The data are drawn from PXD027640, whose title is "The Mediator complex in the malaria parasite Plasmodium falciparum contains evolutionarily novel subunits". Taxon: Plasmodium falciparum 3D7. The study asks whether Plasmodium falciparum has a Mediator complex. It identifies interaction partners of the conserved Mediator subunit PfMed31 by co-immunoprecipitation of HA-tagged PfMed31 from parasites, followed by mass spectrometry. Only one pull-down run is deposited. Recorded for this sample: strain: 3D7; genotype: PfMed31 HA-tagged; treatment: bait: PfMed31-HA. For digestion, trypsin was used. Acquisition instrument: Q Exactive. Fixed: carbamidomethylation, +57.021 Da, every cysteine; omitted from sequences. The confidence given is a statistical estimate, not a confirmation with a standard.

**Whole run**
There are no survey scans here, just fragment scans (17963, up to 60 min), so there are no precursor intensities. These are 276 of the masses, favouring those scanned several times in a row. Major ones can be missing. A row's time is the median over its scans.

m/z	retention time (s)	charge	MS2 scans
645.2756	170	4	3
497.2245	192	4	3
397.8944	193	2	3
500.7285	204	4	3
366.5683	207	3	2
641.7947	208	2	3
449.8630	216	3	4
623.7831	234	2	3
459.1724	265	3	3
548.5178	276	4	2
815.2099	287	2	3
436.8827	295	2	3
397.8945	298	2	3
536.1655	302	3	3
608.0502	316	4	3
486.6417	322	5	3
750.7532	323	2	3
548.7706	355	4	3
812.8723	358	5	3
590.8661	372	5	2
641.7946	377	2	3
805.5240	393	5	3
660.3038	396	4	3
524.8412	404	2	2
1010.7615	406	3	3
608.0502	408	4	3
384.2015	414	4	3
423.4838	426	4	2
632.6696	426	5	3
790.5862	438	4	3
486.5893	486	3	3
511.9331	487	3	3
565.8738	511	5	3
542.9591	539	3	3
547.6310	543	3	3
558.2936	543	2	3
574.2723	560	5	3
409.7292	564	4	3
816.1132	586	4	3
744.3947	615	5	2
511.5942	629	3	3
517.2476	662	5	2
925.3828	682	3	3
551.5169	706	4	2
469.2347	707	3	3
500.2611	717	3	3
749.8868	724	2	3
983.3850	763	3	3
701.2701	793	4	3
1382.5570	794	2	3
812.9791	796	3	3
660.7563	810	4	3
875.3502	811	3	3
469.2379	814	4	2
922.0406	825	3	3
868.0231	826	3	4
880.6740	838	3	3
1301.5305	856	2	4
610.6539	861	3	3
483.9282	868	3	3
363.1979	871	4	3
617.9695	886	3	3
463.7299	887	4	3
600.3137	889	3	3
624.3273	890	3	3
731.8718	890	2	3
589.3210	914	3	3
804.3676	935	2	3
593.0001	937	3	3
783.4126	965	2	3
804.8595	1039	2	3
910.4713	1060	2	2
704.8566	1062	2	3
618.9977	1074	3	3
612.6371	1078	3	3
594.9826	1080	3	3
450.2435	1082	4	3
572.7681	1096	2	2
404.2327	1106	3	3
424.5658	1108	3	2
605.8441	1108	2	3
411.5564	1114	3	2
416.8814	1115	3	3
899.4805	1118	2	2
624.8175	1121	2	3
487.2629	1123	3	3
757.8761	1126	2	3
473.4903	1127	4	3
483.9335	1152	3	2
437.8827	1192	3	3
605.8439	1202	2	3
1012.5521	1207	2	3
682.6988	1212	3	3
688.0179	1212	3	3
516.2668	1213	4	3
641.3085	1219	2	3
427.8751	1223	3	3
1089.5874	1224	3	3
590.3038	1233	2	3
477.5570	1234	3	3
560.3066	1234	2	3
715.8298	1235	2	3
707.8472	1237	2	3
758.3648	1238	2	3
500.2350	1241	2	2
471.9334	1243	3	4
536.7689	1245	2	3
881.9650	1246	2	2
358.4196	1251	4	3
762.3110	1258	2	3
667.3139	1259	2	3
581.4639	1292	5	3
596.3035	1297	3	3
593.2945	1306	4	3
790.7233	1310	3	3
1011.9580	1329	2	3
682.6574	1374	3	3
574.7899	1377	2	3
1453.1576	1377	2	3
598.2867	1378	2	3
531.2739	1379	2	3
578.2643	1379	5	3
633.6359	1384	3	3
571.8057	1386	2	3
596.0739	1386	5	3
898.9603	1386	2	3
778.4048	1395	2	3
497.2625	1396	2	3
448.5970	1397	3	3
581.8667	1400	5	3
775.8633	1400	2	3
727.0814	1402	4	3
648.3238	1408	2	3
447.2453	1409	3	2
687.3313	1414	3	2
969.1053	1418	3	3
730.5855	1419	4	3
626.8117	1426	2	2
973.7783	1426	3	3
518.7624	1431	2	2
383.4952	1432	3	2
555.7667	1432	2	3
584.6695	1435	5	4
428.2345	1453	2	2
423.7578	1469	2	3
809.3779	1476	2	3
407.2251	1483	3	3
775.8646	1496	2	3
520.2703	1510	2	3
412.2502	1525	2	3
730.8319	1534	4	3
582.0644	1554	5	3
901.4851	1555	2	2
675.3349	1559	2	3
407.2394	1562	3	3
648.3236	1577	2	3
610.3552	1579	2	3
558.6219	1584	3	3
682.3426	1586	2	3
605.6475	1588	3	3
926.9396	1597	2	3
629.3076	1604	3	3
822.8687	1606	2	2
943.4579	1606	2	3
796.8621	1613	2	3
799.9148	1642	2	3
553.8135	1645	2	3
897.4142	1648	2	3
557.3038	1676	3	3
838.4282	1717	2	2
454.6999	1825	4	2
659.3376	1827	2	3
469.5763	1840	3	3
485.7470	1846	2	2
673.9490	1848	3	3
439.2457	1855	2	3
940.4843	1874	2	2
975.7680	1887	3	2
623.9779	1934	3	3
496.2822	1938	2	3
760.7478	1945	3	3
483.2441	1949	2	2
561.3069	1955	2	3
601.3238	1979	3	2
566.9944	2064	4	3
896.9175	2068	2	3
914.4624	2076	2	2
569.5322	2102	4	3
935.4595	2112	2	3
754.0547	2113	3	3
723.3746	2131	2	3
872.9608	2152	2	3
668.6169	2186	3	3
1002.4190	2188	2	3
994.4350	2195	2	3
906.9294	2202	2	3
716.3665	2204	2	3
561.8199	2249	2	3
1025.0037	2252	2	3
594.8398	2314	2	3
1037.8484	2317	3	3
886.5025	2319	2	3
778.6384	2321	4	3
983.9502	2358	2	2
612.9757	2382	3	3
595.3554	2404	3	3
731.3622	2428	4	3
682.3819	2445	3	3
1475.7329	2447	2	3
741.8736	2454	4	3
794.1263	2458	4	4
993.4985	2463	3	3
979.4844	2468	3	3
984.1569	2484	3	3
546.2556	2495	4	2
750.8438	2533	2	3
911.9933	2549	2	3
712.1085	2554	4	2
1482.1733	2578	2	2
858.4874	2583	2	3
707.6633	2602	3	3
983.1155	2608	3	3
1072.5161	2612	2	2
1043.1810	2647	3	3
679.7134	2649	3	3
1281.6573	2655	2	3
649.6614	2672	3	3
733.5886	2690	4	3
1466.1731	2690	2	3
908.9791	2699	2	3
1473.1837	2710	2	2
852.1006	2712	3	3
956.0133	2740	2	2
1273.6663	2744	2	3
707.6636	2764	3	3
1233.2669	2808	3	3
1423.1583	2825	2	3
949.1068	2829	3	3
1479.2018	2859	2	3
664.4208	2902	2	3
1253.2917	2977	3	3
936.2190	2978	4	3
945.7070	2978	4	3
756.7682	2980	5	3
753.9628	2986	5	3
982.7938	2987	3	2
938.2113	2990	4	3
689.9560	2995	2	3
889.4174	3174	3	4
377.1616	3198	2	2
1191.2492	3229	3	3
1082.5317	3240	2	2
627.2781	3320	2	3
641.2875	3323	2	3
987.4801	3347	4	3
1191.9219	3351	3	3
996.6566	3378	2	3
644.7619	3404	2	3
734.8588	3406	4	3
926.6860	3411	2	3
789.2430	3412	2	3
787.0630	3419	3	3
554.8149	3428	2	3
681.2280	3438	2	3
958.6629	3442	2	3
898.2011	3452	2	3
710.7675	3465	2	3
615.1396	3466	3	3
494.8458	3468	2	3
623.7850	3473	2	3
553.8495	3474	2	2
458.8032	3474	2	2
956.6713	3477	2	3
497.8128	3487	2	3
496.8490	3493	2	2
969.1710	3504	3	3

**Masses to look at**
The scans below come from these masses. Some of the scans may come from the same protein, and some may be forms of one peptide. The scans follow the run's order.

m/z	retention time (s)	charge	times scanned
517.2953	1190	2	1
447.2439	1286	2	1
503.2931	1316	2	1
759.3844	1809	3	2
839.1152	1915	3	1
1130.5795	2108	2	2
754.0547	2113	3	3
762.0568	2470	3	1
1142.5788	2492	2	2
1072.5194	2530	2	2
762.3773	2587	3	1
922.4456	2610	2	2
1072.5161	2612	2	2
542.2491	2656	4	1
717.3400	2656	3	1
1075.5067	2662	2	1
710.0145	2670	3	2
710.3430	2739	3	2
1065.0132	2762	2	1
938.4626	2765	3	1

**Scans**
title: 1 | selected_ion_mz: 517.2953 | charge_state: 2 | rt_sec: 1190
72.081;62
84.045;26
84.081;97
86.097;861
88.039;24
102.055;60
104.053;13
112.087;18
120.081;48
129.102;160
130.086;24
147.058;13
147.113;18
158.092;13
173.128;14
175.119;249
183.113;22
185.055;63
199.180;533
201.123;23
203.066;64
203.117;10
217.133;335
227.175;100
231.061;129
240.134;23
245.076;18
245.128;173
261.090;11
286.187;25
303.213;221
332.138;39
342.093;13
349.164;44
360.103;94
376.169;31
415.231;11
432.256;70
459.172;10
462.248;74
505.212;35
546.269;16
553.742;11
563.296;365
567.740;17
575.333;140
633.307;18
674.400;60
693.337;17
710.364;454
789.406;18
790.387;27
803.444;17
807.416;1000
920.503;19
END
What it could be: {"LLPFMEKR": "99%"}
Source protein: 40S ribosomal protein S6 (PF3D7_1342000, Q8IDR9)
Matched peaks:
84.045,Imm-E-H2O
84.081,Imm-K-NH3
86.097,Imm-L/I
102.055,Imm-E
104.053,Imm-M
112.087,Imm-R-NH3
120.081,Imm-F
158.092,y1-NH3+
175.119,y1+
199.180,a2+
217.133,PF-CO internal
227.175,b2+
245.128,PF internal
261.090,ME internal
286.187,y2-NH3+
303.213,y2+
376.169,PFM internal
415.231,y3-NH3+
432.256,y3+
505.212,PFME internal
546.269,y4-NH3+
563.296,y4+
633.307,PFMEK internal
693.337,y5-NH3+
710.364,y5+
789.406,y6-H2O+
790.387,y6-NH3+
807.416,y6+
920.503,y7+

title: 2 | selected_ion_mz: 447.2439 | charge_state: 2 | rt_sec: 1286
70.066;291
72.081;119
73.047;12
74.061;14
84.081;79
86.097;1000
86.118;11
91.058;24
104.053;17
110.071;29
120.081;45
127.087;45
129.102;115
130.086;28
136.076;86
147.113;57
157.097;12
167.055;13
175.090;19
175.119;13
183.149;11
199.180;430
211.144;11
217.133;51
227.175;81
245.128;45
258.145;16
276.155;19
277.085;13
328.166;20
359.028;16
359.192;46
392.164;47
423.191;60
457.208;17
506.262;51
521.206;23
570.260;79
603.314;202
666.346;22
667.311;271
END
Relative to scan 1, the neutral mass is about 140.10 Da lighter. The peaks in common include scan 1's b2+. Moved by the same mass: that scan's y4+ to 423.191 (y3+ here), y5+ to 570.260 (y4+ here), y6+ to 667.311 (y5+ here).
What it could be: {"LLPFM(ox)EK": "99%"}
Source protein: 40S ribosomal protein S6 (PF3D7_1342000, Q8IDR9)
Matched peaks:
70.066,Imm-P
84.081,Imm-K-NH3
86.097,Imm-L/I
104.053,Imm-M
120.081,Imm-F
129.102,y1-H2O+
130.086,y1-NH3+
147.113,y1+
183.149,LP-CO internal
199.180,a2+
211.144,LP internal
217.133,PF-CO internal
227.175,b2+
245.128,PF internal
258.145,y2-H2O+
276.155,y2+
277.085,M(ox)E internal
359.192,y3-CH4SO+
392.164,PFM(ox) internal
423.191,y3+
506.262,y4-CH4SO+
521.206,PFM(ox)E internal
570.260,y4+
603.314,y5-CH4SO+
667.311,y5+

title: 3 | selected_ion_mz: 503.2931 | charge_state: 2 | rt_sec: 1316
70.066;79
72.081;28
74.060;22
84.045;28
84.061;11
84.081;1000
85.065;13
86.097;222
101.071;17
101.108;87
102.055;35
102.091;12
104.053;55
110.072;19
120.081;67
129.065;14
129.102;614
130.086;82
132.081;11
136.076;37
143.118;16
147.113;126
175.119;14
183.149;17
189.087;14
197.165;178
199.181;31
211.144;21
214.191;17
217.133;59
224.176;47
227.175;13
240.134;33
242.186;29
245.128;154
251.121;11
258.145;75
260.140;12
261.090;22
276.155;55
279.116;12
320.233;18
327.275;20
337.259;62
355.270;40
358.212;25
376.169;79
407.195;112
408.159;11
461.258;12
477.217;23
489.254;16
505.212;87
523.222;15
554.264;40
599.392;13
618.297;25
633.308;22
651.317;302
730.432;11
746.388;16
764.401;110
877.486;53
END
What it could be: {"KLLPFMEK": "99%"}
Source protein: 40S ribosomal protein S6 (PF3D7_1342000, Q8IDR9)
Matched peaks:
70.066,Imm-P
84.045,Imm-E-H2O
84.081,Imm-K-NH3
86.097,Imm-L/I
101.108,a1+
102.055,Imm-E
104.053,Imm-M
120.081,Imm-F
129.102,y1-H2O+
130.086,y1-NH3+
147.113,y1+
214.191,a2+
224.176,b2-H2O+
242.186,b2+
258.145,y2-H2O+
276.155,y2+
327.275,a3+
337.259,b3-H2O+
355.270,b3+
358.212,LPF internal
376.169,PFM internal
407.195,y3+
408.159,FME internal
489.254,LPFM internal
505.212,PFME internal
554.264,y4+
599.392,b5+
633.308,y5-H2O+
651.317,y5+
730.432,b6+
746.388,y6-H2O+
764.401,y6+
877.486,y7+

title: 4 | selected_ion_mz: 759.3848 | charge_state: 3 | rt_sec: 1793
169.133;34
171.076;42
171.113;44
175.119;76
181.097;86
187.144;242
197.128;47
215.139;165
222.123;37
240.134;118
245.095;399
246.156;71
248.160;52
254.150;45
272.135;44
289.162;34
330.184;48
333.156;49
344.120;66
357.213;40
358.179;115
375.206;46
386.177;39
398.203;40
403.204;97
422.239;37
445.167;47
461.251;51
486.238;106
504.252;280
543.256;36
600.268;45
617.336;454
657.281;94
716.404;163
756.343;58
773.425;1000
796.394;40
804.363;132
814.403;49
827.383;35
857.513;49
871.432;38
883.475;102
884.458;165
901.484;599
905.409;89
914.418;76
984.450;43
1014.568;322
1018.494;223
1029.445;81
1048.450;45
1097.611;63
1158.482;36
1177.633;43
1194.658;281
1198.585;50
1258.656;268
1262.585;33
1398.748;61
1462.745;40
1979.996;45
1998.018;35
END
What it could be: {"ITGGNDKQGFPM(ox)IQGVLTNNR": "98%"}
Source protein: 40S ribosomal protein S6 (PF3D7_1342000, Q8IDR9)
Matched peaks:
175.119,y1+
187.144,a2+
197.128,b2-H2O+
215.139,b2+
245.095,PM(ox) internal
254.150,b3-H2O+
272.135,y2-NH3+
289.162,y2+
333.156,QGF internal
344.120,GGND internal
358.179,PM(ox)I internal
386.177,y3-NH3+
403.204,y3+
461.251,KQGF internal
486.238,y4-H2O+
504.252,y4+
543.256,PM(ox)IQG internal
617.336,y5+
716.404,y6+
773.425,y7+
796.394,b8-H2O+
814.403,b8+
871.432,b9+
883.475,y8-H2O+
884.458,y8-NH3+
901.484,y8+
1014.568,y9+
1018.494,b10+
1097.611,y10-CH4SO+
1194.658,y11-CH4SO+
1198.585,b12-CH4SO+
1258.656,y11+
1262.585,b12+
1398.748,y13-CH4SO+
1462.745,y13+
1998.018,y19-CH4SO+

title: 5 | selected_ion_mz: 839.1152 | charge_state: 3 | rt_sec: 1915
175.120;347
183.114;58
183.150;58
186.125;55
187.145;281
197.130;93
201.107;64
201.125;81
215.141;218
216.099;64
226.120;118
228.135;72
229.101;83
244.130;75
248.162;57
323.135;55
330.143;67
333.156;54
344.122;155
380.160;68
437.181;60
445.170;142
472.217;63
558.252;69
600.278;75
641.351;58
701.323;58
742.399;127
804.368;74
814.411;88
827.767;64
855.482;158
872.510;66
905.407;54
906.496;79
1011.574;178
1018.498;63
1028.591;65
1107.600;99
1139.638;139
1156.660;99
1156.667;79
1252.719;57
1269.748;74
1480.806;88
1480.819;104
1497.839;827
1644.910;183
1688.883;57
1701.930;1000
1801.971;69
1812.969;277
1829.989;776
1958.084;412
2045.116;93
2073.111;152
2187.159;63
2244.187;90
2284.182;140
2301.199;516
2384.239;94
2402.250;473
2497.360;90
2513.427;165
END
Compared with scan 4, the neutral mass is about 239.19 Da heavier. Recurring here: that scan's b2+, b8+, b10+ and y1+. Moved by the same mass: that scan's y11+ to 1497.839 (y13+ here), y13+ to 1701.930 (y15+ here).
What it could be: {"ITGGNDKQGFPMIQGVLTNNRVR": "99%"}
Source protein: 40S ribosomal protein S6 (PF3D7_1342000, Q8IDR9)
Matched peaks:
175.120,y1+
187.145,a2+
197.130,b2-H2O+
201.107,PM-CO internal
215.141,b2+
216.099,TN internal
229.101,PM internal
244.130,DK internal
330.143,TNN internal
333.156,QGF internal
344.122,GGND internal
558.252,b6+
641.351,y5-NH3+
742.399,y6-NH3+
814.411,b8+
855.482,y7-NH3+
872.510,y7+
906.496,y16-H2O++
1011.574,y9-NH3+
1018.498,b10+
1139.638,y10-NH3+
1156.660,y10+
1252.719,y11-NH3+
1269.748,y11+
1480.806,y13-NH3+
1497.839,y13+
1644.910,y14+
1701.930,y15+
1812.969,y16-NH3+
1829.989,y16+
1958.084,y17+
2073.111,y18+
2187.159,y19+
2244.187,y20+
2284.182,y21-NH3+
2301.199,y21+
2384.239,y22-H2O+
2402.250,y22+

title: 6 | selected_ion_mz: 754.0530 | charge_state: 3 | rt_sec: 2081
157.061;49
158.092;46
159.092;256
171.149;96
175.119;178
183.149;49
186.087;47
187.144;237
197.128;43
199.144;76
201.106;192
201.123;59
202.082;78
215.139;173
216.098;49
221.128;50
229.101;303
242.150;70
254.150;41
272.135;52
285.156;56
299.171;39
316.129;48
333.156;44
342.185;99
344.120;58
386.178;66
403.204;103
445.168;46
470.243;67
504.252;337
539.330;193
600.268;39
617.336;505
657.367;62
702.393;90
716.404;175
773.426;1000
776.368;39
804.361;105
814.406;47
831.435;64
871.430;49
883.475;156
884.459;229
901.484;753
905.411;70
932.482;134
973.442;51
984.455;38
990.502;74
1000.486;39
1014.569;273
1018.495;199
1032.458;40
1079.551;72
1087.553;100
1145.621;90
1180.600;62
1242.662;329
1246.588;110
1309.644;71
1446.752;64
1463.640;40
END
Compared with scan 4, this peptide measures about 16.00 Da lighter. Recurring here: scan 4's y1+, y3+, y4+, y5+, y6+, y7+, y8+ and y9+. Moved by the same mass: scan 4's b12+ to 1246.588, y11+ to 1242.662, y13+ to 1446.752.
What it could be: {"ITGGNDKQGFPMIQGVLTNNR": "99%"}
Source protein: 40S ribosomal protein S6 (PF3D7_1342000, Q8IDR9)
Matched peaks:
158.092,y1-NH3+
175.119,y1+
186.087,QG internal
187.144,a2+
197.128,b2-H2O+
201.106,PM-CO internal
215.139,b2+
216.098,TN internal
229.101,PM internal
242.150,IQ internal
254.150,b3-H2O+
272.135,y2-NH3+
285.156,QGV internal
299.171,IQG internal
333.156,QGF internal
342.185,PMI internal
344.120,GGND internal
386.178,y3-NH3+
403.204,y3+
470.243,PMIQ internal
504.252,y4+
617.336,y5+
716.404,y6+
773.426,y7+
814.406,b8+
871.430,b9+
883.475,y8-H2O+
884.459,y8-NH3+
901.484,y8+
990.502,a10+
1000.486,b10-H2O+
1014.569,y9+
1018.495,b10+
1242.662,y11+
1246.588,b12+
1446.752,y13+

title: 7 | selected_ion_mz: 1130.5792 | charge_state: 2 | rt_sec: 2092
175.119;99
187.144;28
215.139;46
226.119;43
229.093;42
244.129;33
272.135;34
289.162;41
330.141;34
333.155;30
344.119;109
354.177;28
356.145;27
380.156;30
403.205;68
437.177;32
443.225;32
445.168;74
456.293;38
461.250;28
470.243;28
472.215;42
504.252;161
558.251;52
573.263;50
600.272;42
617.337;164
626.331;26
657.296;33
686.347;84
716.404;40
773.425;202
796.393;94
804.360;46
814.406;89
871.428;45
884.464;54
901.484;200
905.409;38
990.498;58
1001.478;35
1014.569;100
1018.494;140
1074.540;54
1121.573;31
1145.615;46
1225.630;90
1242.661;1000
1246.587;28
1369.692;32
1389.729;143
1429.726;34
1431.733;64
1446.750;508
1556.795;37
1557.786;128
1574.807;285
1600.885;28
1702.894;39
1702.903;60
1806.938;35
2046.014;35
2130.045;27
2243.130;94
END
The same neutral mass as scan 6, at another charge and at about the same time. Recurring here: that scan's y4+, y5+, y6+, y7+, y8+, y9+, y11+ and y13+.
What it could be: {"ITGGNDKQGFPMIQGVLTNNR": "99%"}
Source protein: 40S ribosomal protein S6 (PF3D7_1342000, Q8IDR9)
Matched peaks:
175.119,y1+
187.144,a2+
215.139,b2+
229.093,NN internal
244.129,DK internal
272.135,y2-NH3+
289.162,y2+
330.141,TNN internal
333.155,QGF internal
344.119,GGND internal
403.205,y3+
443.225,b5+
461.250,KQGF internal
470.243,PMIQ internal
504.252,y4+
558.251,b6+
617.337,y5+
626.331,PMIQGV internal
686.347,b7+
716.404,y6+
773.425,y7+
796.393,b8-H2O+
814.406,b8+
871.428,b9+
884.464,y8-NH3+
901.484,y8+
990.498,a10+
1014.569,y9+
1018.494,b10+
1121.573,parent-H2O++
1145.615,y10+
1225.630,y11-NH3+
1242.661,y11+
1246.587,b12+
1389.729,y12+
1429.726,y13-NH3+
1446.750,y13+
1556.795,y14-H2O+
1557.786,y14-NH3+
1574.807,y14+
1702.903,y15+
2046.014,y19+
2130.045,y20-NH3+

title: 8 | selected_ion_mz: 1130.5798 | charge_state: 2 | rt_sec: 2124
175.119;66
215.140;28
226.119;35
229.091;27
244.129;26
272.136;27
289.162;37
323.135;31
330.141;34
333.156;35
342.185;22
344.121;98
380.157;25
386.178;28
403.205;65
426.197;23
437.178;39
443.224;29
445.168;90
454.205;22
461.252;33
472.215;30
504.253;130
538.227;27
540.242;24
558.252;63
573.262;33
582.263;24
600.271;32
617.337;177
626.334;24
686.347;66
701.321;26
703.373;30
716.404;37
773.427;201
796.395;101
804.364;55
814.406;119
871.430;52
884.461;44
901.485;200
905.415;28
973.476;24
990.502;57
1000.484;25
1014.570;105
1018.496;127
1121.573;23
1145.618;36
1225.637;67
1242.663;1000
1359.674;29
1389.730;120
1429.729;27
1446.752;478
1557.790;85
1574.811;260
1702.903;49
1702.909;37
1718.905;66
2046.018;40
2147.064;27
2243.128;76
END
Same precursor as scan 7. Recurring here: that scan's y9+, y10+, y11+, y12+, y13+, y14+, y15+ and y19+.
What it could be: {"ITGGNDKQGFPMIQGVLTNNR": "99%"}
Source protein: 40S ribosomal protein S6 (PF3D7_1342000, Q8IDR9)
Matched peaks:
175.119,y1+
215.140,b2+
229.091,NN internal
244.129,DK internal
272.136,y2-NH3+
289.162,y2+
330.141,TNN internal
333.156,QGF internal
342.185,PMI internal
344.121,GGND internal
386.178,y3-NH3+
403.205,y3+
426.197,b5-NH3+
443.224,b5+
461.252,KQGF internal
504.253,y4+
540.242,b6-H2O+
558.252,b6+
617.337,y5+
626.334,PMIQGV internal
686.347,b7+
716.404,y6+
773.427,y7+
796.395,b8-H2O+
814.406,b8+
871.430,b9+
884.461,y8-NH3+
901.485,y8+
990.502,a10+
1000.484,b10-H2O+
1014.570,y9+
1018.496,b10+
1121.573,parent-H2O++
1145.618,y10+
1225.637,y11-NH3+
1242.663,y11+
1359.674,b13+
1389.730,y12+
1429.729,y13-NH3+
1446.752,y13+
1557.790,y14-NH3+
1574.811,y14+
1702.909,y15+
2046.018,y19+
2147.064,y20+

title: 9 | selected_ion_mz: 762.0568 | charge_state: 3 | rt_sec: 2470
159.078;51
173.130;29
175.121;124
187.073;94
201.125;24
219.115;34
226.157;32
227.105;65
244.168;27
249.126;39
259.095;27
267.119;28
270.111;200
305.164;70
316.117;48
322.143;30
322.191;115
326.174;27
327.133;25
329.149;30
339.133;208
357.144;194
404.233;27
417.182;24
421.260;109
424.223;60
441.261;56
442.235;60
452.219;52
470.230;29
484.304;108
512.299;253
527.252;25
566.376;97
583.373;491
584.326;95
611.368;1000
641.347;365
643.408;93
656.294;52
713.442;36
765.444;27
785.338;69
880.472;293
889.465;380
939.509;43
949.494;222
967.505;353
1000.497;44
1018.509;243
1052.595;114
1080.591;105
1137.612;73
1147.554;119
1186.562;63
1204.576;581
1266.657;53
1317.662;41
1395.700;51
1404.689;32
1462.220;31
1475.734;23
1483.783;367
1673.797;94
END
What it could be: {"RIGNAVPGDSIGEEFTGYVFR": "90%"}
Source protein: 40S ribosomal protein S6 (PF3D7_1342000, Q8IDR9)
Matched peaks:
159.078,TG internal
173.130,SI-CO internal
175.121,y1+
187.073,GE internal
201.125,SI internal
249.126,FT internal
259.095,EE internal
270.111,PGD internal
305.164,y2-NH3+
316.117,GEE internal
322.143,TGY internal
322.191,y2+
357.144,PGDS internal
404.233,y3-NH3+
421.260,y3+
441.261,b4+
470.230,PGDSI internal
484.304,a5+
512.299,b5+
527.252,PGDSIG internal
583.373,a6+
584.326,y4+
611.368,b6+
641.347,y5+
765.444,b8+
880.472,b9+
889.465,y7+
939.509,a10+
949.494,b10-H2O+
967.505,b10+
1000.497,y8-H2O+
1018.509,y8+
1052.595,a11+
1080.591,b11+
1137.612,b12+
1147.554,y9+
1186.562,y10-H2O+
1204.576,y10+
1266.657,b13+
1317.662,y11+
1395.700,b14+
1404.689,y12+
1673.797,y15+

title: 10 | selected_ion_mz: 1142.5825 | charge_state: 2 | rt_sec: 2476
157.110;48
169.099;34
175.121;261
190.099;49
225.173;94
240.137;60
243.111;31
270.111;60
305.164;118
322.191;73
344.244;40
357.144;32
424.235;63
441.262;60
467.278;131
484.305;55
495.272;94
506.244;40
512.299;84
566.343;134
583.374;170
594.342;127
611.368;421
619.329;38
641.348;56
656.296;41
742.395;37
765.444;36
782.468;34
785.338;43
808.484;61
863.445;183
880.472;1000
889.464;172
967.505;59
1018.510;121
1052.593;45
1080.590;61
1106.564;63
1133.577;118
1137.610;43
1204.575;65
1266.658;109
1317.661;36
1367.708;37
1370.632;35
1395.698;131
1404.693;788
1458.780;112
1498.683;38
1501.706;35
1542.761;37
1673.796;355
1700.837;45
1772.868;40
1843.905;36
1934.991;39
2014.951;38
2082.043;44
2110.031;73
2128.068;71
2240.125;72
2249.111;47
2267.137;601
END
The same neutral mass as scan 9, at another charge and at about the same time. The peaks in common include scan 9's y2+, y5+, y7+, y8+, y10+, y11+, y12+ and y15+.
What it could be: {"RIGNAVPGDSIGEEFTGYVFR": "90%"}
Source protein: 40S ribosomal protein S6 (PF3D7_1342000, Q8IDR9)
Matched peaks:
157.110,y1-H2O+
175.121,y1+
243.111,GNA internal
270.111,PGD internal
305.164,y2-NH3+
322.191,y2+
357.144,PGDS internal
424.235,b4-NH3+
441.262,b4+
484.305,a5+
495.272,b5-NH3+
512.299,b5+
583.374,a6+
594.342,b6-NH3+
611.368,b6+
641.348,y5+
742.395,y6+
765.444,b8+
863.445,b9-NH3+
880.472,b9+
889.464,y7+
967.505,b10+
1018.510,y8+
1052.593,a11+
1080.590,b11+
1133.577,parent-H2O++
1137.610,b12+
1204.575,y10+
1266.658,b13+
1317.661,y11+
1367.708,a14+
1395.698,b14+
1404.693,y12+
1501.706,y13-H2O+
1542.761,b15+
1673.796,y15+
1700.837,b17+
1772.868,y16+
1843.905,y17+
2082.043,a20+
2110.031,b20+
2128.068,y20+

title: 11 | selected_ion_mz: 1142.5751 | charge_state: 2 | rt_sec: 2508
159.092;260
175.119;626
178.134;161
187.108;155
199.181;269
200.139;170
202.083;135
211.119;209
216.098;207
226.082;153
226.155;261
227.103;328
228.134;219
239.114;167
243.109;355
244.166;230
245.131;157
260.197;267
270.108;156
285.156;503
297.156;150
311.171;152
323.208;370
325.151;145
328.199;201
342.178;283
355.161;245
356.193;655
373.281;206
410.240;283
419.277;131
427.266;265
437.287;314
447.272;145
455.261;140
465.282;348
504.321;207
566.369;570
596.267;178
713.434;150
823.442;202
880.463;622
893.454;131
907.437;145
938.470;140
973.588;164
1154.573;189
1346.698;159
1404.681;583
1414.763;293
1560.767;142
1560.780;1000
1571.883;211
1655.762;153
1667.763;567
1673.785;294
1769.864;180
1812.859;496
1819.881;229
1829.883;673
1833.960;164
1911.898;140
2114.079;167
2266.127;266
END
What it could be: no peptide assigned

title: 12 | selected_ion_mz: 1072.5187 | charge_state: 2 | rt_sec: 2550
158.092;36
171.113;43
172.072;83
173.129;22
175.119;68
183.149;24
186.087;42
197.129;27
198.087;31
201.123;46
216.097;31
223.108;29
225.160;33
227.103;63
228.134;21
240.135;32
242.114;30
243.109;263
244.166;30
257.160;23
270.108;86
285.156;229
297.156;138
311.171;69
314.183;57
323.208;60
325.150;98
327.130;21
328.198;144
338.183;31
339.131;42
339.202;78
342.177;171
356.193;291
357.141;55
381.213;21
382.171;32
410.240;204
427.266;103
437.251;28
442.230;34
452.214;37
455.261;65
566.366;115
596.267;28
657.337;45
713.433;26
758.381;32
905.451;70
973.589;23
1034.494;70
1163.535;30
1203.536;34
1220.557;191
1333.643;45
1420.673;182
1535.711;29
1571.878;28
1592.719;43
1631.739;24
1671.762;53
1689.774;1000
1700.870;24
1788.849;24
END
What it could be: unassigned

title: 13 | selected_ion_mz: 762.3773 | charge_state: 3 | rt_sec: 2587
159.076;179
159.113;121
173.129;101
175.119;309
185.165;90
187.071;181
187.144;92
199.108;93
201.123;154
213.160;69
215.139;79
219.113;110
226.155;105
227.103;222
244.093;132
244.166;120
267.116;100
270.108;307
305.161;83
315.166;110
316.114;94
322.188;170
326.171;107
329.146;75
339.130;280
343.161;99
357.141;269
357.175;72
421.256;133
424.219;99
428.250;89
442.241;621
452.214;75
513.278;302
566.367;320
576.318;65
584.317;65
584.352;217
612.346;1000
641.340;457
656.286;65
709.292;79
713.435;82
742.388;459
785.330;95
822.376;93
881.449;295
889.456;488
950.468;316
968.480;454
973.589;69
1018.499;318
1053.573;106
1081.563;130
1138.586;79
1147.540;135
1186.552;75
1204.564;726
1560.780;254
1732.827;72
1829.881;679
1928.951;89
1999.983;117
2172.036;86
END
Compared with scan 10, the neutral mass is about 0.96 Da heavier. The peaks in common include scan 10's y1+, y2+, y5+, y6+, y7+, y8+ and y10+. Shifted by that mass: scan 10's b9+ to 881.449, b10+ to 968.480, b11+ to 1081.563, b12+ to 1138.586.
What it could be: {"RIGN(deam)AVPGDSIGEEFTGYVFR": "98%"}
Source protein: 40S ribosomal protein S6 (PF3D7_1342000, Q8IDR9)
Matched peaks:
159.076,TG internal
173.129,SI-CO internal
175.119,y1+
187.071,N(deam)A internal
201.123,SI internal
244.093,GN(deam)A internal
270.108,PGD internal
305.161,y2-NH3+
316.114,GEE internal
322.188,y2+
343.161,GN(deam)AV internal
357.141,PGDS internal
357.175,IGN(deam)A internal
421.256,y3+
442.241,b4+
513.278,b5+
584.317,y4+
584.352,a6+
612.346,b6+
641.340,y5+
742.388,y6+
881.449,b9+
889.456,y7+
950.468,b10-H2O+
968.480,b10+
1018.499,y8+
1053.573,a11+
1081.563,b11+
1138.586,b12+
1147.540,y9+
1186.552,y10-H2O+
1204.564,y10+

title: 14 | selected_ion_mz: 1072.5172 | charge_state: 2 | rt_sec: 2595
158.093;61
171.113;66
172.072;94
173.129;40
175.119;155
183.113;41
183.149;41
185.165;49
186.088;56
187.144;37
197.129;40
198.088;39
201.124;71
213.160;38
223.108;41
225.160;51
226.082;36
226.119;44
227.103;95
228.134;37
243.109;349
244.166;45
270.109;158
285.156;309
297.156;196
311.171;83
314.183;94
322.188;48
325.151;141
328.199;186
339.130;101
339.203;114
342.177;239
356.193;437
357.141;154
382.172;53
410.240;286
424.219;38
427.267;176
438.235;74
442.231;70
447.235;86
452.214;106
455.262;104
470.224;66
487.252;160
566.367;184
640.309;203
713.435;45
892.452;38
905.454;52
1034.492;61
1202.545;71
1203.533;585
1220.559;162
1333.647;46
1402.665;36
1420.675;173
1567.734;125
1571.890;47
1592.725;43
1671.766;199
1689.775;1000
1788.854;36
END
What it could be: none found

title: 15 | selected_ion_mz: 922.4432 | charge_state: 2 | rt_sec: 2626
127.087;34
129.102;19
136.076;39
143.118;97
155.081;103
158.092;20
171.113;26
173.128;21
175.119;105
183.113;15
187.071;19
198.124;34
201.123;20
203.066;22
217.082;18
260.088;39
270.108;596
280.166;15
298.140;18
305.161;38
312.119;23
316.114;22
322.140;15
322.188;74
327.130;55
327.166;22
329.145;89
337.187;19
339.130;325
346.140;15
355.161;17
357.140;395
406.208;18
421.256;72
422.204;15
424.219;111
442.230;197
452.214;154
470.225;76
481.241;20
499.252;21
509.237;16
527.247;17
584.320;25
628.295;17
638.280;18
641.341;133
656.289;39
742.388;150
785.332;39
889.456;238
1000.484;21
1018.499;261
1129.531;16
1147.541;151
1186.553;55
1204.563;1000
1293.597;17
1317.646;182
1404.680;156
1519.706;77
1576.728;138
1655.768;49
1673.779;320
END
Relative to scan 9, this peptide measures about 440.28 Da lighter. The peaks in common include that scan's y5+, y7+, y8+, y9+, y10+, y11+, y12+ and y15+.
What it could be: {"AVPGDSIGEEFTGYVFR": "99%"}
Source protein: 40S ribosomal protein S6 (PF3D7_1342000, Q8IDR9)
Matched peaks:
127.087,PG-CO internal
136.076,Imm-Y
143.118,a2+
155.081,PG internal
158.092,y1-NH3+
171.113,b2+
173.128,SI-CO internal
175.119,y1+
183.113,SI-H2O internal
187.071,GE internal
201.123,SI internal
203.066,DS internal
260.088,GDS internal
270.108,PGD internal
305.161,y2-NH3+
316.114,GEE internal
322.140,TGY internal
322.188,y2+
357.140,PGDS internal
421.256,y3+
422.204,b5-H2O+
470.225,PGDSI internal
499.252,a6+
509.237,b6-H2O+
527.247,b6+
584.320,y4+
641.341,y5+
742.388,y6+
889.456,y7+
1000.484,y8-H2O+
1018.499,y8+
1129.531,y9-H2O+
1147.541,y9+
1186.553,y10-H2O+
1204.563,y10+
1317.646,y11+
1404.680,y12+
1519.706,y13+
1576.728,y14+
1655.768,y15-H2O+
1673.779,y15+

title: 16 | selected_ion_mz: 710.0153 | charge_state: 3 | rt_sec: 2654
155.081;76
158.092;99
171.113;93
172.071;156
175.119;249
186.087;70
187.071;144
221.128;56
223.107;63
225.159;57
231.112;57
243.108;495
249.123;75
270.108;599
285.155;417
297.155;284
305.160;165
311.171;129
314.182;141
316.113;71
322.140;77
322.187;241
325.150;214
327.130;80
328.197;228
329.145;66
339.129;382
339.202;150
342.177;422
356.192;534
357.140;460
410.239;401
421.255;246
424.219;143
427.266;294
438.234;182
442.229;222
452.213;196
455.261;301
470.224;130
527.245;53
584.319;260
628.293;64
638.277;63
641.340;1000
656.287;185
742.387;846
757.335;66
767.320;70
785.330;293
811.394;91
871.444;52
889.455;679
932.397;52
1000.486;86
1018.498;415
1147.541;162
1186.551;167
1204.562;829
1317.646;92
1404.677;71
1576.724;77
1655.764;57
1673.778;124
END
Compared with scan 9, the neutral mass is about 156.12 Da lighter. Shared peaks include that scan's y5+, y7+, y8+, y9+, y10+, y11+, y12+ and y15+. Shifted by that mass: that scan's b10+ to 811.394 (b9+ here).
What it could be: {"IGNAVPGDSIGEEFTGYVFR": "99%"}
Source protein: 40S ribosomal protein S6 (PF3D7_1342000, Q8IDR9)
Matched peaks:
155.081,PG internal
158.092,y1-NH3+
171.113,b2+
172.071,GN internal
175.119,y1+
186.087,NA internal
187.071,GE internal
221.128,FT-CO internal
231.112,FT-H2O internal
243.108,GNA internal
249.123,FT internal
270.108,PGD internal
285.155,b3+
305.160,y2-NH3+
316.113,GEE internal
322.140,TGY internal
322.187,y2+
328.197,a4+
342.177,GNAV internal
356.192,b4+
357.140,PGDS internal
421.255,y3+
427.266,a5+
438.234,b5-NH3+
455.261,b5+
470.224,PGDSI internal
527.245,PGDSIG internal
584.319,y4+
641.340,y5+
742.387,y6+
811.394,b9+
871.444,y7-H2O+
889.455,y7+
1000.486,y8-H2O+
1018.498,y8+
1147.541,y9+
1186.551,y10-H2O+
1204.562,y10+
1317.646,y11+
1404.677,y12+
1576.724,y14+
1655.764,y15-H2O+
1673.778,y15+

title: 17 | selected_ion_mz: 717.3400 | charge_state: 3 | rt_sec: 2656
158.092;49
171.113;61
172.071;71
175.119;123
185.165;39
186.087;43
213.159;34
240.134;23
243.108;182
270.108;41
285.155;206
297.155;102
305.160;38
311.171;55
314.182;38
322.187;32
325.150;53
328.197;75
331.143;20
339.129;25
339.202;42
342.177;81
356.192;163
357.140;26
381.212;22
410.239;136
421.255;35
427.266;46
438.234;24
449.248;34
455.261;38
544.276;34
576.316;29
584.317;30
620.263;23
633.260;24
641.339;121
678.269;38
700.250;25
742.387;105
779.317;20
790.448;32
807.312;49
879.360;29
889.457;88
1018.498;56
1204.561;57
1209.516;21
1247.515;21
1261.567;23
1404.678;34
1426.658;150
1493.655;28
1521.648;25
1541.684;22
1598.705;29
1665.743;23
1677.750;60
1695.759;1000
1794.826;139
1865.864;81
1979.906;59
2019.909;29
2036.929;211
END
Against scan 16, this peptide measures about 21.97 Da heavier. Shared peaks include scan 16's y3+, y4+, y5+, y6+, y7+, y8+, y10+ and y12+. Shifted by that mass: scan 16's y14+ to 1598.705, y15+ to 1695.759.
What it could be: {"IGNAVPGDSIGEEFTGYVFR + a sodium ion in place of a proton (+21.982 Da) (site open)": "90%"}
Source protein: 40S ribosomal protein S6 (PF3D7_1342000, Q8IDR9)
Matched peaks:
158.092,y1-NH3+
171.113,b2+
172.071,GN internal
175.119,y1+
186.087,NA internal
243.108,GNA internal
285.155,b3+
305.160,y2-NH3+
322.187,y2+
328.197,a4+
342.177,GNAV internal
356.192,b4+
421.255,y3+
427.266,a5+
438.234,b5-NH3+
455.261,b5+
584.317,y4+
641.339,y5+
742.387,y6+
889.457,y7+
1018.498,y8+
1204.561,y10+
1261.567,b13+
1404.678,y12+
1541.684,y13+
1598.705,y14+
1677.750,y15-H2O+
1695.759,y15+
1794.826,y16+
1865.864,y17+
1979.906,y18+
2019.909,y19-NH3+
2036.929,y19+

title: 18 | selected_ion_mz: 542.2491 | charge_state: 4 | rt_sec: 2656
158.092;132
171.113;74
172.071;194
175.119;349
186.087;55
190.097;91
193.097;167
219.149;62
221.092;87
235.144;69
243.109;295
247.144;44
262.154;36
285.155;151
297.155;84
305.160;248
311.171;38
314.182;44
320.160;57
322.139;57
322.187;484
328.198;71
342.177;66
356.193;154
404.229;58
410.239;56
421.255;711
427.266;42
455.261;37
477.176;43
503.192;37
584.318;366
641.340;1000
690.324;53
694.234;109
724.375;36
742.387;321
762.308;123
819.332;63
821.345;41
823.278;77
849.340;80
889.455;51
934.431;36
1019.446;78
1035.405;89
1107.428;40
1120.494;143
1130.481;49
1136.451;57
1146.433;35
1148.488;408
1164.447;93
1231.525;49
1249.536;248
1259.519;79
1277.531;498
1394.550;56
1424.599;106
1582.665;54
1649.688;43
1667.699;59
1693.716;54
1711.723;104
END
Against scan 16, the neutral mass is about 37.94 Da heavier. Recurring here: that scan's b5+, y1+, y2+, y3+, y4+, y5+, y6+ and y7+. Shifted by that mass: that scan's b9+ to 849.340, y15+ to 1711.723.
What it could be: {"IGNAVPGDSIGEEFTGYVFR with a calcium ion in place of two protons (+37.947 Da); the site is not settled": "90%"}
Source protein: 40S ribosomal protein S6 (PF3D7_1342000, Q8IDR9)
Matched peaks:
158.092,y1-NH3+
171.113,b2+
172.071,GN internal
175.119,y1+
186.087,NA internal
193.097,GY-CO internal
219.149,VF-CO internal
221.092,GY internal
243.109,GNA internal
247.144,VF internal
285.155,b3+
305.160,y2-NH3+
320.160,GYV internal
322.139,TGY internal
322.187,y2+
328.198,a4+
342.177,GNAV internal
356.193,b4+
404.229,y3-NH3+
421.255,y3+
427.266,a5+
455.261,b5+
584.318,y4+
641.340,y5+
724.375,y6-H2O+
742.387,y6+
762.308,b8+
821.345,a9+
849.340,b9+
889.455,y7+
1019.446,b11+
1120.494,a12+
1130.481,b12-H2O+
1148.488,b12+
1249.536,a13+
1259.519,b13-H2O+
1277.531,b13+
1424.599,b14+
1582.665,b16+
1693.716,y15-H2O+
1711.723,y15+

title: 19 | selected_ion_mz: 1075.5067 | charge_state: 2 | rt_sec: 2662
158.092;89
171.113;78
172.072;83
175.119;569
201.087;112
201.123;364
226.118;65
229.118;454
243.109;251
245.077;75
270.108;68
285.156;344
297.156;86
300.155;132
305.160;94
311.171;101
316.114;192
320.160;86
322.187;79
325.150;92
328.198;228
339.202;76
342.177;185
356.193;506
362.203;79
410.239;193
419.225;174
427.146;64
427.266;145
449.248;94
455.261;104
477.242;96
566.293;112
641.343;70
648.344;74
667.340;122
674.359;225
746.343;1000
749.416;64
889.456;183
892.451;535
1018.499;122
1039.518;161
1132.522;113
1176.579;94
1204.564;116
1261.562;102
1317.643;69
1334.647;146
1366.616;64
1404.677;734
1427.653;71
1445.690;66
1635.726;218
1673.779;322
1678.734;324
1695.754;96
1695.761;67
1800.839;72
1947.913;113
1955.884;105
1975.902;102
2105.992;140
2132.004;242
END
Same neutral mass as scan 17, in a different charge state and at about the same time. Shared peaks include that scan's y1+, y2+, y5+, y7+, y8+, y10+, y12+ and y15+.
What it could be: {"IGNAVPGDSIGEEFTGYVFR with a sodium ion in place of a proton (+21.982 Da) (unlocalised)": "90%"}
Source protein: 40S ribosomal protein S6 (PF3D7_1342000, Q8IDR9)
Matched peaks:
158.092,y1-NH3+
171.113,b2+
172.072,GN internal
175.119,y1+
201.123,SI internal
243.109,GNA internal
285.156,b3+
300.155,IGE internal
305.160,y2-NH3+
316.114,GEE internal
320.160,GYV internal
322.187,y2+
328.198,a4+
342.177,GNAV internal
356.193,b4+
427.266,a5+
455.261,b5+
641.343,y5+
746.343,b8+
889.456,y7+
1018.499,y8+
1132.522,b12+
1204.564,y10+
1261.562,b13+
1317.643,y11+
1404.677,y12+
1678.734,y15-NH3+
1695.761,y15+
1947.913,a19+
1975.902,b19+

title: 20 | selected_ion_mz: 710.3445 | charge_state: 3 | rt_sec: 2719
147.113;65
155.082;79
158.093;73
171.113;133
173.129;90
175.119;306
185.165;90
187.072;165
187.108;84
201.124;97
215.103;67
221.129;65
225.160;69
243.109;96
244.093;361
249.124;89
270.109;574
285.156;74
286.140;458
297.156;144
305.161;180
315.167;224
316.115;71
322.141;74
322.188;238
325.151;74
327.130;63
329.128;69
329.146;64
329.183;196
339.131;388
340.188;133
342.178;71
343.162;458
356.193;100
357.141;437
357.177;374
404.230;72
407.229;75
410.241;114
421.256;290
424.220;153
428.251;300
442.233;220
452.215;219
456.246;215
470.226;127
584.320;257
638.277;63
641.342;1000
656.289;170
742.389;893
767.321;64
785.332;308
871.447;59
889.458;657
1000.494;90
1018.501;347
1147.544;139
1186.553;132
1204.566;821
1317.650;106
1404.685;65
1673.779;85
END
Against scan 16, the neutral mass is about 0.99 Da heavier. Shared peaks include scan 16's y6+, y7+, y8+, y9+, y10+, y11+, y12+ and y15+. Moved by the same mass: that scan's b3+ to 286.140, b4+ to 357.177, b5+ to 456.246.
What it could be: {"IGN(deam)AVPGDSIGEEFTGYVFR": "98%"}
Source protein: 40S ribosomal protein S6 (PF3D7_1342000, Q8IDR9)
Matched peaks:
155.082,PG internal
158.093,y1-NH3+
171.113,b2+
173.129,SI-CO internal
175.119,y1+
187.072,N(deam)A internal
201.124,SI internal
221.129,FT-CO internal
244.093,GN(deam)A internal
249.124,FT internal
270.109,PGD internal
286.140,b3+
305.161,y2-NH3+
316.115,GEE internal
322.141,TGY internal
322.188,y2+
329.183,a4+
343.162,GN(deam)AV internal
357.141,PGDS internal
357.177,b4+
404.230,y3-NH3+
421.256,y3+
428.251,a5+
456.246,b5+
470.226,PGDSI internal
584.320,y4+
641.342,y5+
742.389,y6+
871.447,y7-H2O+
889.458,y7+
1000.494,y8-H2O+
1018.501,y8+
1147.544,y9+
1186.553,y10-H2O+
1204.566,y10+
1317.650,y11+
1404.685,y12+
1673.779,y15+

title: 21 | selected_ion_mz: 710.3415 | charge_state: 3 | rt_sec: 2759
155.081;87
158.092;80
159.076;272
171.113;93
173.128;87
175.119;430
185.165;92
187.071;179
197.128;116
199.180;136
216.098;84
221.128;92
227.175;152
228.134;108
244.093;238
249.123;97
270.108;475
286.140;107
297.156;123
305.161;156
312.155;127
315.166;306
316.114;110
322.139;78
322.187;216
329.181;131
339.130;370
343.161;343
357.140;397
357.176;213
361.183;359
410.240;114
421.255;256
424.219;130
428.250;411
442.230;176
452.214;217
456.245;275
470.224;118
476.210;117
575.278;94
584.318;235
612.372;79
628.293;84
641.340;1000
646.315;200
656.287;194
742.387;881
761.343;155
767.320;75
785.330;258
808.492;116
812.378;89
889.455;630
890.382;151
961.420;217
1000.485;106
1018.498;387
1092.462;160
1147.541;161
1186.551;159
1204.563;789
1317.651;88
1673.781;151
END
Same precursor as scan 20. Shared peaks include that scan's y5+, y6+, y7+, y8+, y9+, y10+, y11+ and y15+.
What it could be: {"IGN(deam)AVPGDSIGEEFTGYVFR": "98%"}
Source protein: 40S ribosomal protein S6 (PF3D7_1342000, Q8IDR9)
Matched peaks:
155.081,PG internal
158.092,y1-NH3+
159.076,TG internal
171.113,b2+
175.119,y1+
187.071,N(deam)A internal
197.128,VP internal
221.128,FT-CO internal
244.093,GN(deam)A internal
249.123,FT internal
270.108,PGD internal
286.140,b3+
305.161,y2-NH3+
316.114,GEE internal
322.139,TGY internal
322.187,y2+
329.181,a4+
343.161,GN(deam)AV internal
357.140,PGDS internal
357.176,b4+
421.255,y3+
428.250,a5+
456.245,b5+
470.224,PGDSI internal
584.318,y4+
641.340,y5+
742.387,y6+
812.378,b9+
889.455,y7+
1000.485,y8-H2O+
1018.498,y8+
1147.541,y9+
1186.551,y10-H2O+
1204.563,y10+
1317.651,y11+
1673.781,y15+

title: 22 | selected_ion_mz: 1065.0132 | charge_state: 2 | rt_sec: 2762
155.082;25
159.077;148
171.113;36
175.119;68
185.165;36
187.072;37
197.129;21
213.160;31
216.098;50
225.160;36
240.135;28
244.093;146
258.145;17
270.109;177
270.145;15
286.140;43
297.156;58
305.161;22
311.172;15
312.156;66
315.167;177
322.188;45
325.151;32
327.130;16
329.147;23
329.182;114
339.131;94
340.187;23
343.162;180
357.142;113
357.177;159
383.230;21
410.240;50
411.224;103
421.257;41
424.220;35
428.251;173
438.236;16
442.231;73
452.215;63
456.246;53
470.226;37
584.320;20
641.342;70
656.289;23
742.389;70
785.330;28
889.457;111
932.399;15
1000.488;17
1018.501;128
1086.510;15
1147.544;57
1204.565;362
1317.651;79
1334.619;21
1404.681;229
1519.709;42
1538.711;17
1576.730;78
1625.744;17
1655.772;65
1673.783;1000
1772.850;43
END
Same neutral mass as scan 20, in a different charge state. Shared peaks include that scan's y6+, y7+, y8+, y9+, y10+, y11+, y12+ and y15+.
What it could be: {"IGN(deam)AVPGDSIGEEFTGYVFR": "99%"}
Source protein: 40S ribosomal protein S6 (PF3D7_1342000, Q8IDR9)
Matched peaks:
155.082,PG internal
159.077,TG internal
171.113,b2+
175.119,y1+
187.072,N(deam)A internal
197.129,VP internal
244.093,GN(deam)A internal
258.145,a3+
270.109,PGD internal
286.140,b3+
305.161,y2-NH3+
322.188,y2+
329.182,a4+
343.162,GN(deam)AV internal
357.142,PGDS internal
357.177,b4+
421.257,y3+
428.251,a5+
438.236,b5-H2O+
456.246,b5+
470.226,PGDSI internal
584.320,y4+
641.342,y5+
742.389,y6+
889.457,y7+
1000.488,y8-H2O+
1018.501,y8+
1147.544,y9+
1204.565,y10+
1317.651,y11+
1404.681,y12+
1519.709,y13+
1576.730,y14+
1655.772,y15-H2O+
1673.783,y15+
1772.850,y16+

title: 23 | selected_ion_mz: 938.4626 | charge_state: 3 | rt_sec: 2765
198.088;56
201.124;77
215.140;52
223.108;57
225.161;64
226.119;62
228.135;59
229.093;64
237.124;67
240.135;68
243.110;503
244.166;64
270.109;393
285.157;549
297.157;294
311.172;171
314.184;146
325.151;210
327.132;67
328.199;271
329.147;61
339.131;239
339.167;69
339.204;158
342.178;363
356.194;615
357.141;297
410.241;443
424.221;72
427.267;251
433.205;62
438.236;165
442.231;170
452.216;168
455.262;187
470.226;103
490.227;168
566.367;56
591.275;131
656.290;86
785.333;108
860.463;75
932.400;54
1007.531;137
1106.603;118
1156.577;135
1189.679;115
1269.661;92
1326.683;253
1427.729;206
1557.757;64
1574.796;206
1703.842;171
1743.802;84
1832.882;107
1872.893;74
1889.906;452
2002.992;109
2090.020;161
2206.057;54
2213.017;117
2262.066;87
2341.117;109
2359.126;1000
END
Against scan 16, the neutral mass is about 685.34 Da heavier. Shared peaks include scan 16's b3+, b4+ and b5+. Shifted by that mass: that scan's y1+ to 860.463 (y8+ here), y2+ to 1007.531 (y9+ here), y3+ to 1106.603 (y10+ here), y4+ to 1269.661 (y11+ here), y5+ to 1326.683 (y12+ here).
What it could be: {"IGNAVPGDSIGEEFTGYVFRITGGNDK": "99%"}
Source protein: 40S ribosomal protein S6 (PF3D7_1342000, Q8IDR9)
Matched peaks:
201.124,SI internal
215.140,IT internal
229.093,GGN internal
243.110,GNA internal
270.109,PGD internal
285.157,b3+
328.199,a4+
339.167,b4-NH3+
342.178,GNAV internal
356.194,b4+
357.141,PGDS internal
427.267,a5+
433.205,y4+
438.236,b5-NH3+
455.262,b5+
470.226,PGDSI internal
490.227,y5+
591.275,y6+
860.463,y8+
1007.531,y9+
1106.603,y10+
1269.661,y11+
1326.683,y12+
1427.729,y13+
1574.796,y14+
1703.842,y15+
1832.882,y16+
1872.893,y17-NH3+
1889.906,y17+
2002.992,y18+
2090.020,y19+
2262.066,y21+
2341.117,y22-H2O+
2359.126,y22+

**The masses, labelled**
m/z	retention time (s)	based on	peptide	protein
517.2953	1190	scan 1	LLPFMEKR	40S ribosomal protein S6 (Q8IDR9)
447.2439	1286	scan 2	LLPFM(ox)EK	40S ribosomal protein S6 (Q8IDR9)
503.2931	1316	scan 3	KLLPFMEK	40S ribosomal protein S6 (Q8IDR9)
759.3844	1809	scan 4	ITGGNDKQGFPM(ox)IQGVLTNNR	40S ribosomal protein S6 (Q8IDR9)
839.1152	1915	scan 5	ITGGNDKQGFPMIQGVLTNNRVR	40S ribosomal protein S6 (Q8IDR9)
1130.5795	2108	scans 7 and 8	ITGGNDKQGFPMIQGVLTNNR	40S ribosomal protein S6 (Q8IDR9)
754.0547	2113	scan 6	ITGGNDKQGFPMIQGVLTNNR	40S ribosomal protein S6 (Q8IDR9)
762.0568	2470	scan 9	RIGNAVPGDSIGEEFTGYVFR	40S ribosomal protein S6 (Q8IDR9)
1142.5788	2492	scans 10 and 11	RIGNAVPGDSIGEEFTGYVFR	40S ribosomal protein S6 (Q8IDR9)
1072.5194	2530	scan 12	unknown	-
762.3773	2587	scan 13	RIGN(deam)AVPGDSIGEEFTGYVFR	40S ribosomal protein S6 (Q8IDR9)
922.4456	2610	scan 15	AVPGDSIGEEFTGYVFR	40S ribosomal protein S6 (Q8IDR9)
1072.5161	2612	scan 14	unknown	-
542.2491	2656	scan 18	IGNAVPGDSIGEEFTGYVFR with a calcium ion in place of two protons (+37.947 Da) (unlocalised)	40S ribosomal protein S6 (Q8IDR9)
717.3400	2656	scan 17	IGNAVPGDSIGEEFTGYVFR and a sodium ion in place of a proton (+21.982 Da), position not fixed by the fragments	40S ribosomal protein S6 (Q8IDR9)
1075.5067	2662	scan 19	IGNAVPGDSIGEEFTGYVFR plus a sodium ion in place of a proton (+21.982 Da), site not determined	40S ribosomal protein S6 (Q8IDR9)
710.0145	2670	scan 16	IGNAVPGDSIGEEFTGYVFR	40S ribosomal protein S6 (Q8IDR9)
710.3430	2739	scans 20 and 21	IGN(deam)AVPGDSIGEEFTGYVFR	40S ribosomal protein S6 (Q8IDR9)
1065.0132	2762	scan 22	IGN(deam)AVPGDSIGEEFTGYVFR	40S ribosomal protein S6 (Q8IDR9)
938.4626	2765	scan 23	IGNAVPGDSIGEEFTGYVFRITGGNDK	40S ribosomal protein S6 (Q8IDR9)

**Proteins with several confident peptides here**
- Scans 1, 2, 3, 4, 5, 6, 7, 8, 9, 10, 13, 15, 16, 17, 18, 19, 20, 21, 22 and 23: 9 peptides of 40S ribosomal protein S6 (PF3D7_1342000, Q8IDR9). These scans cover residues 23-74 of its 306 residues.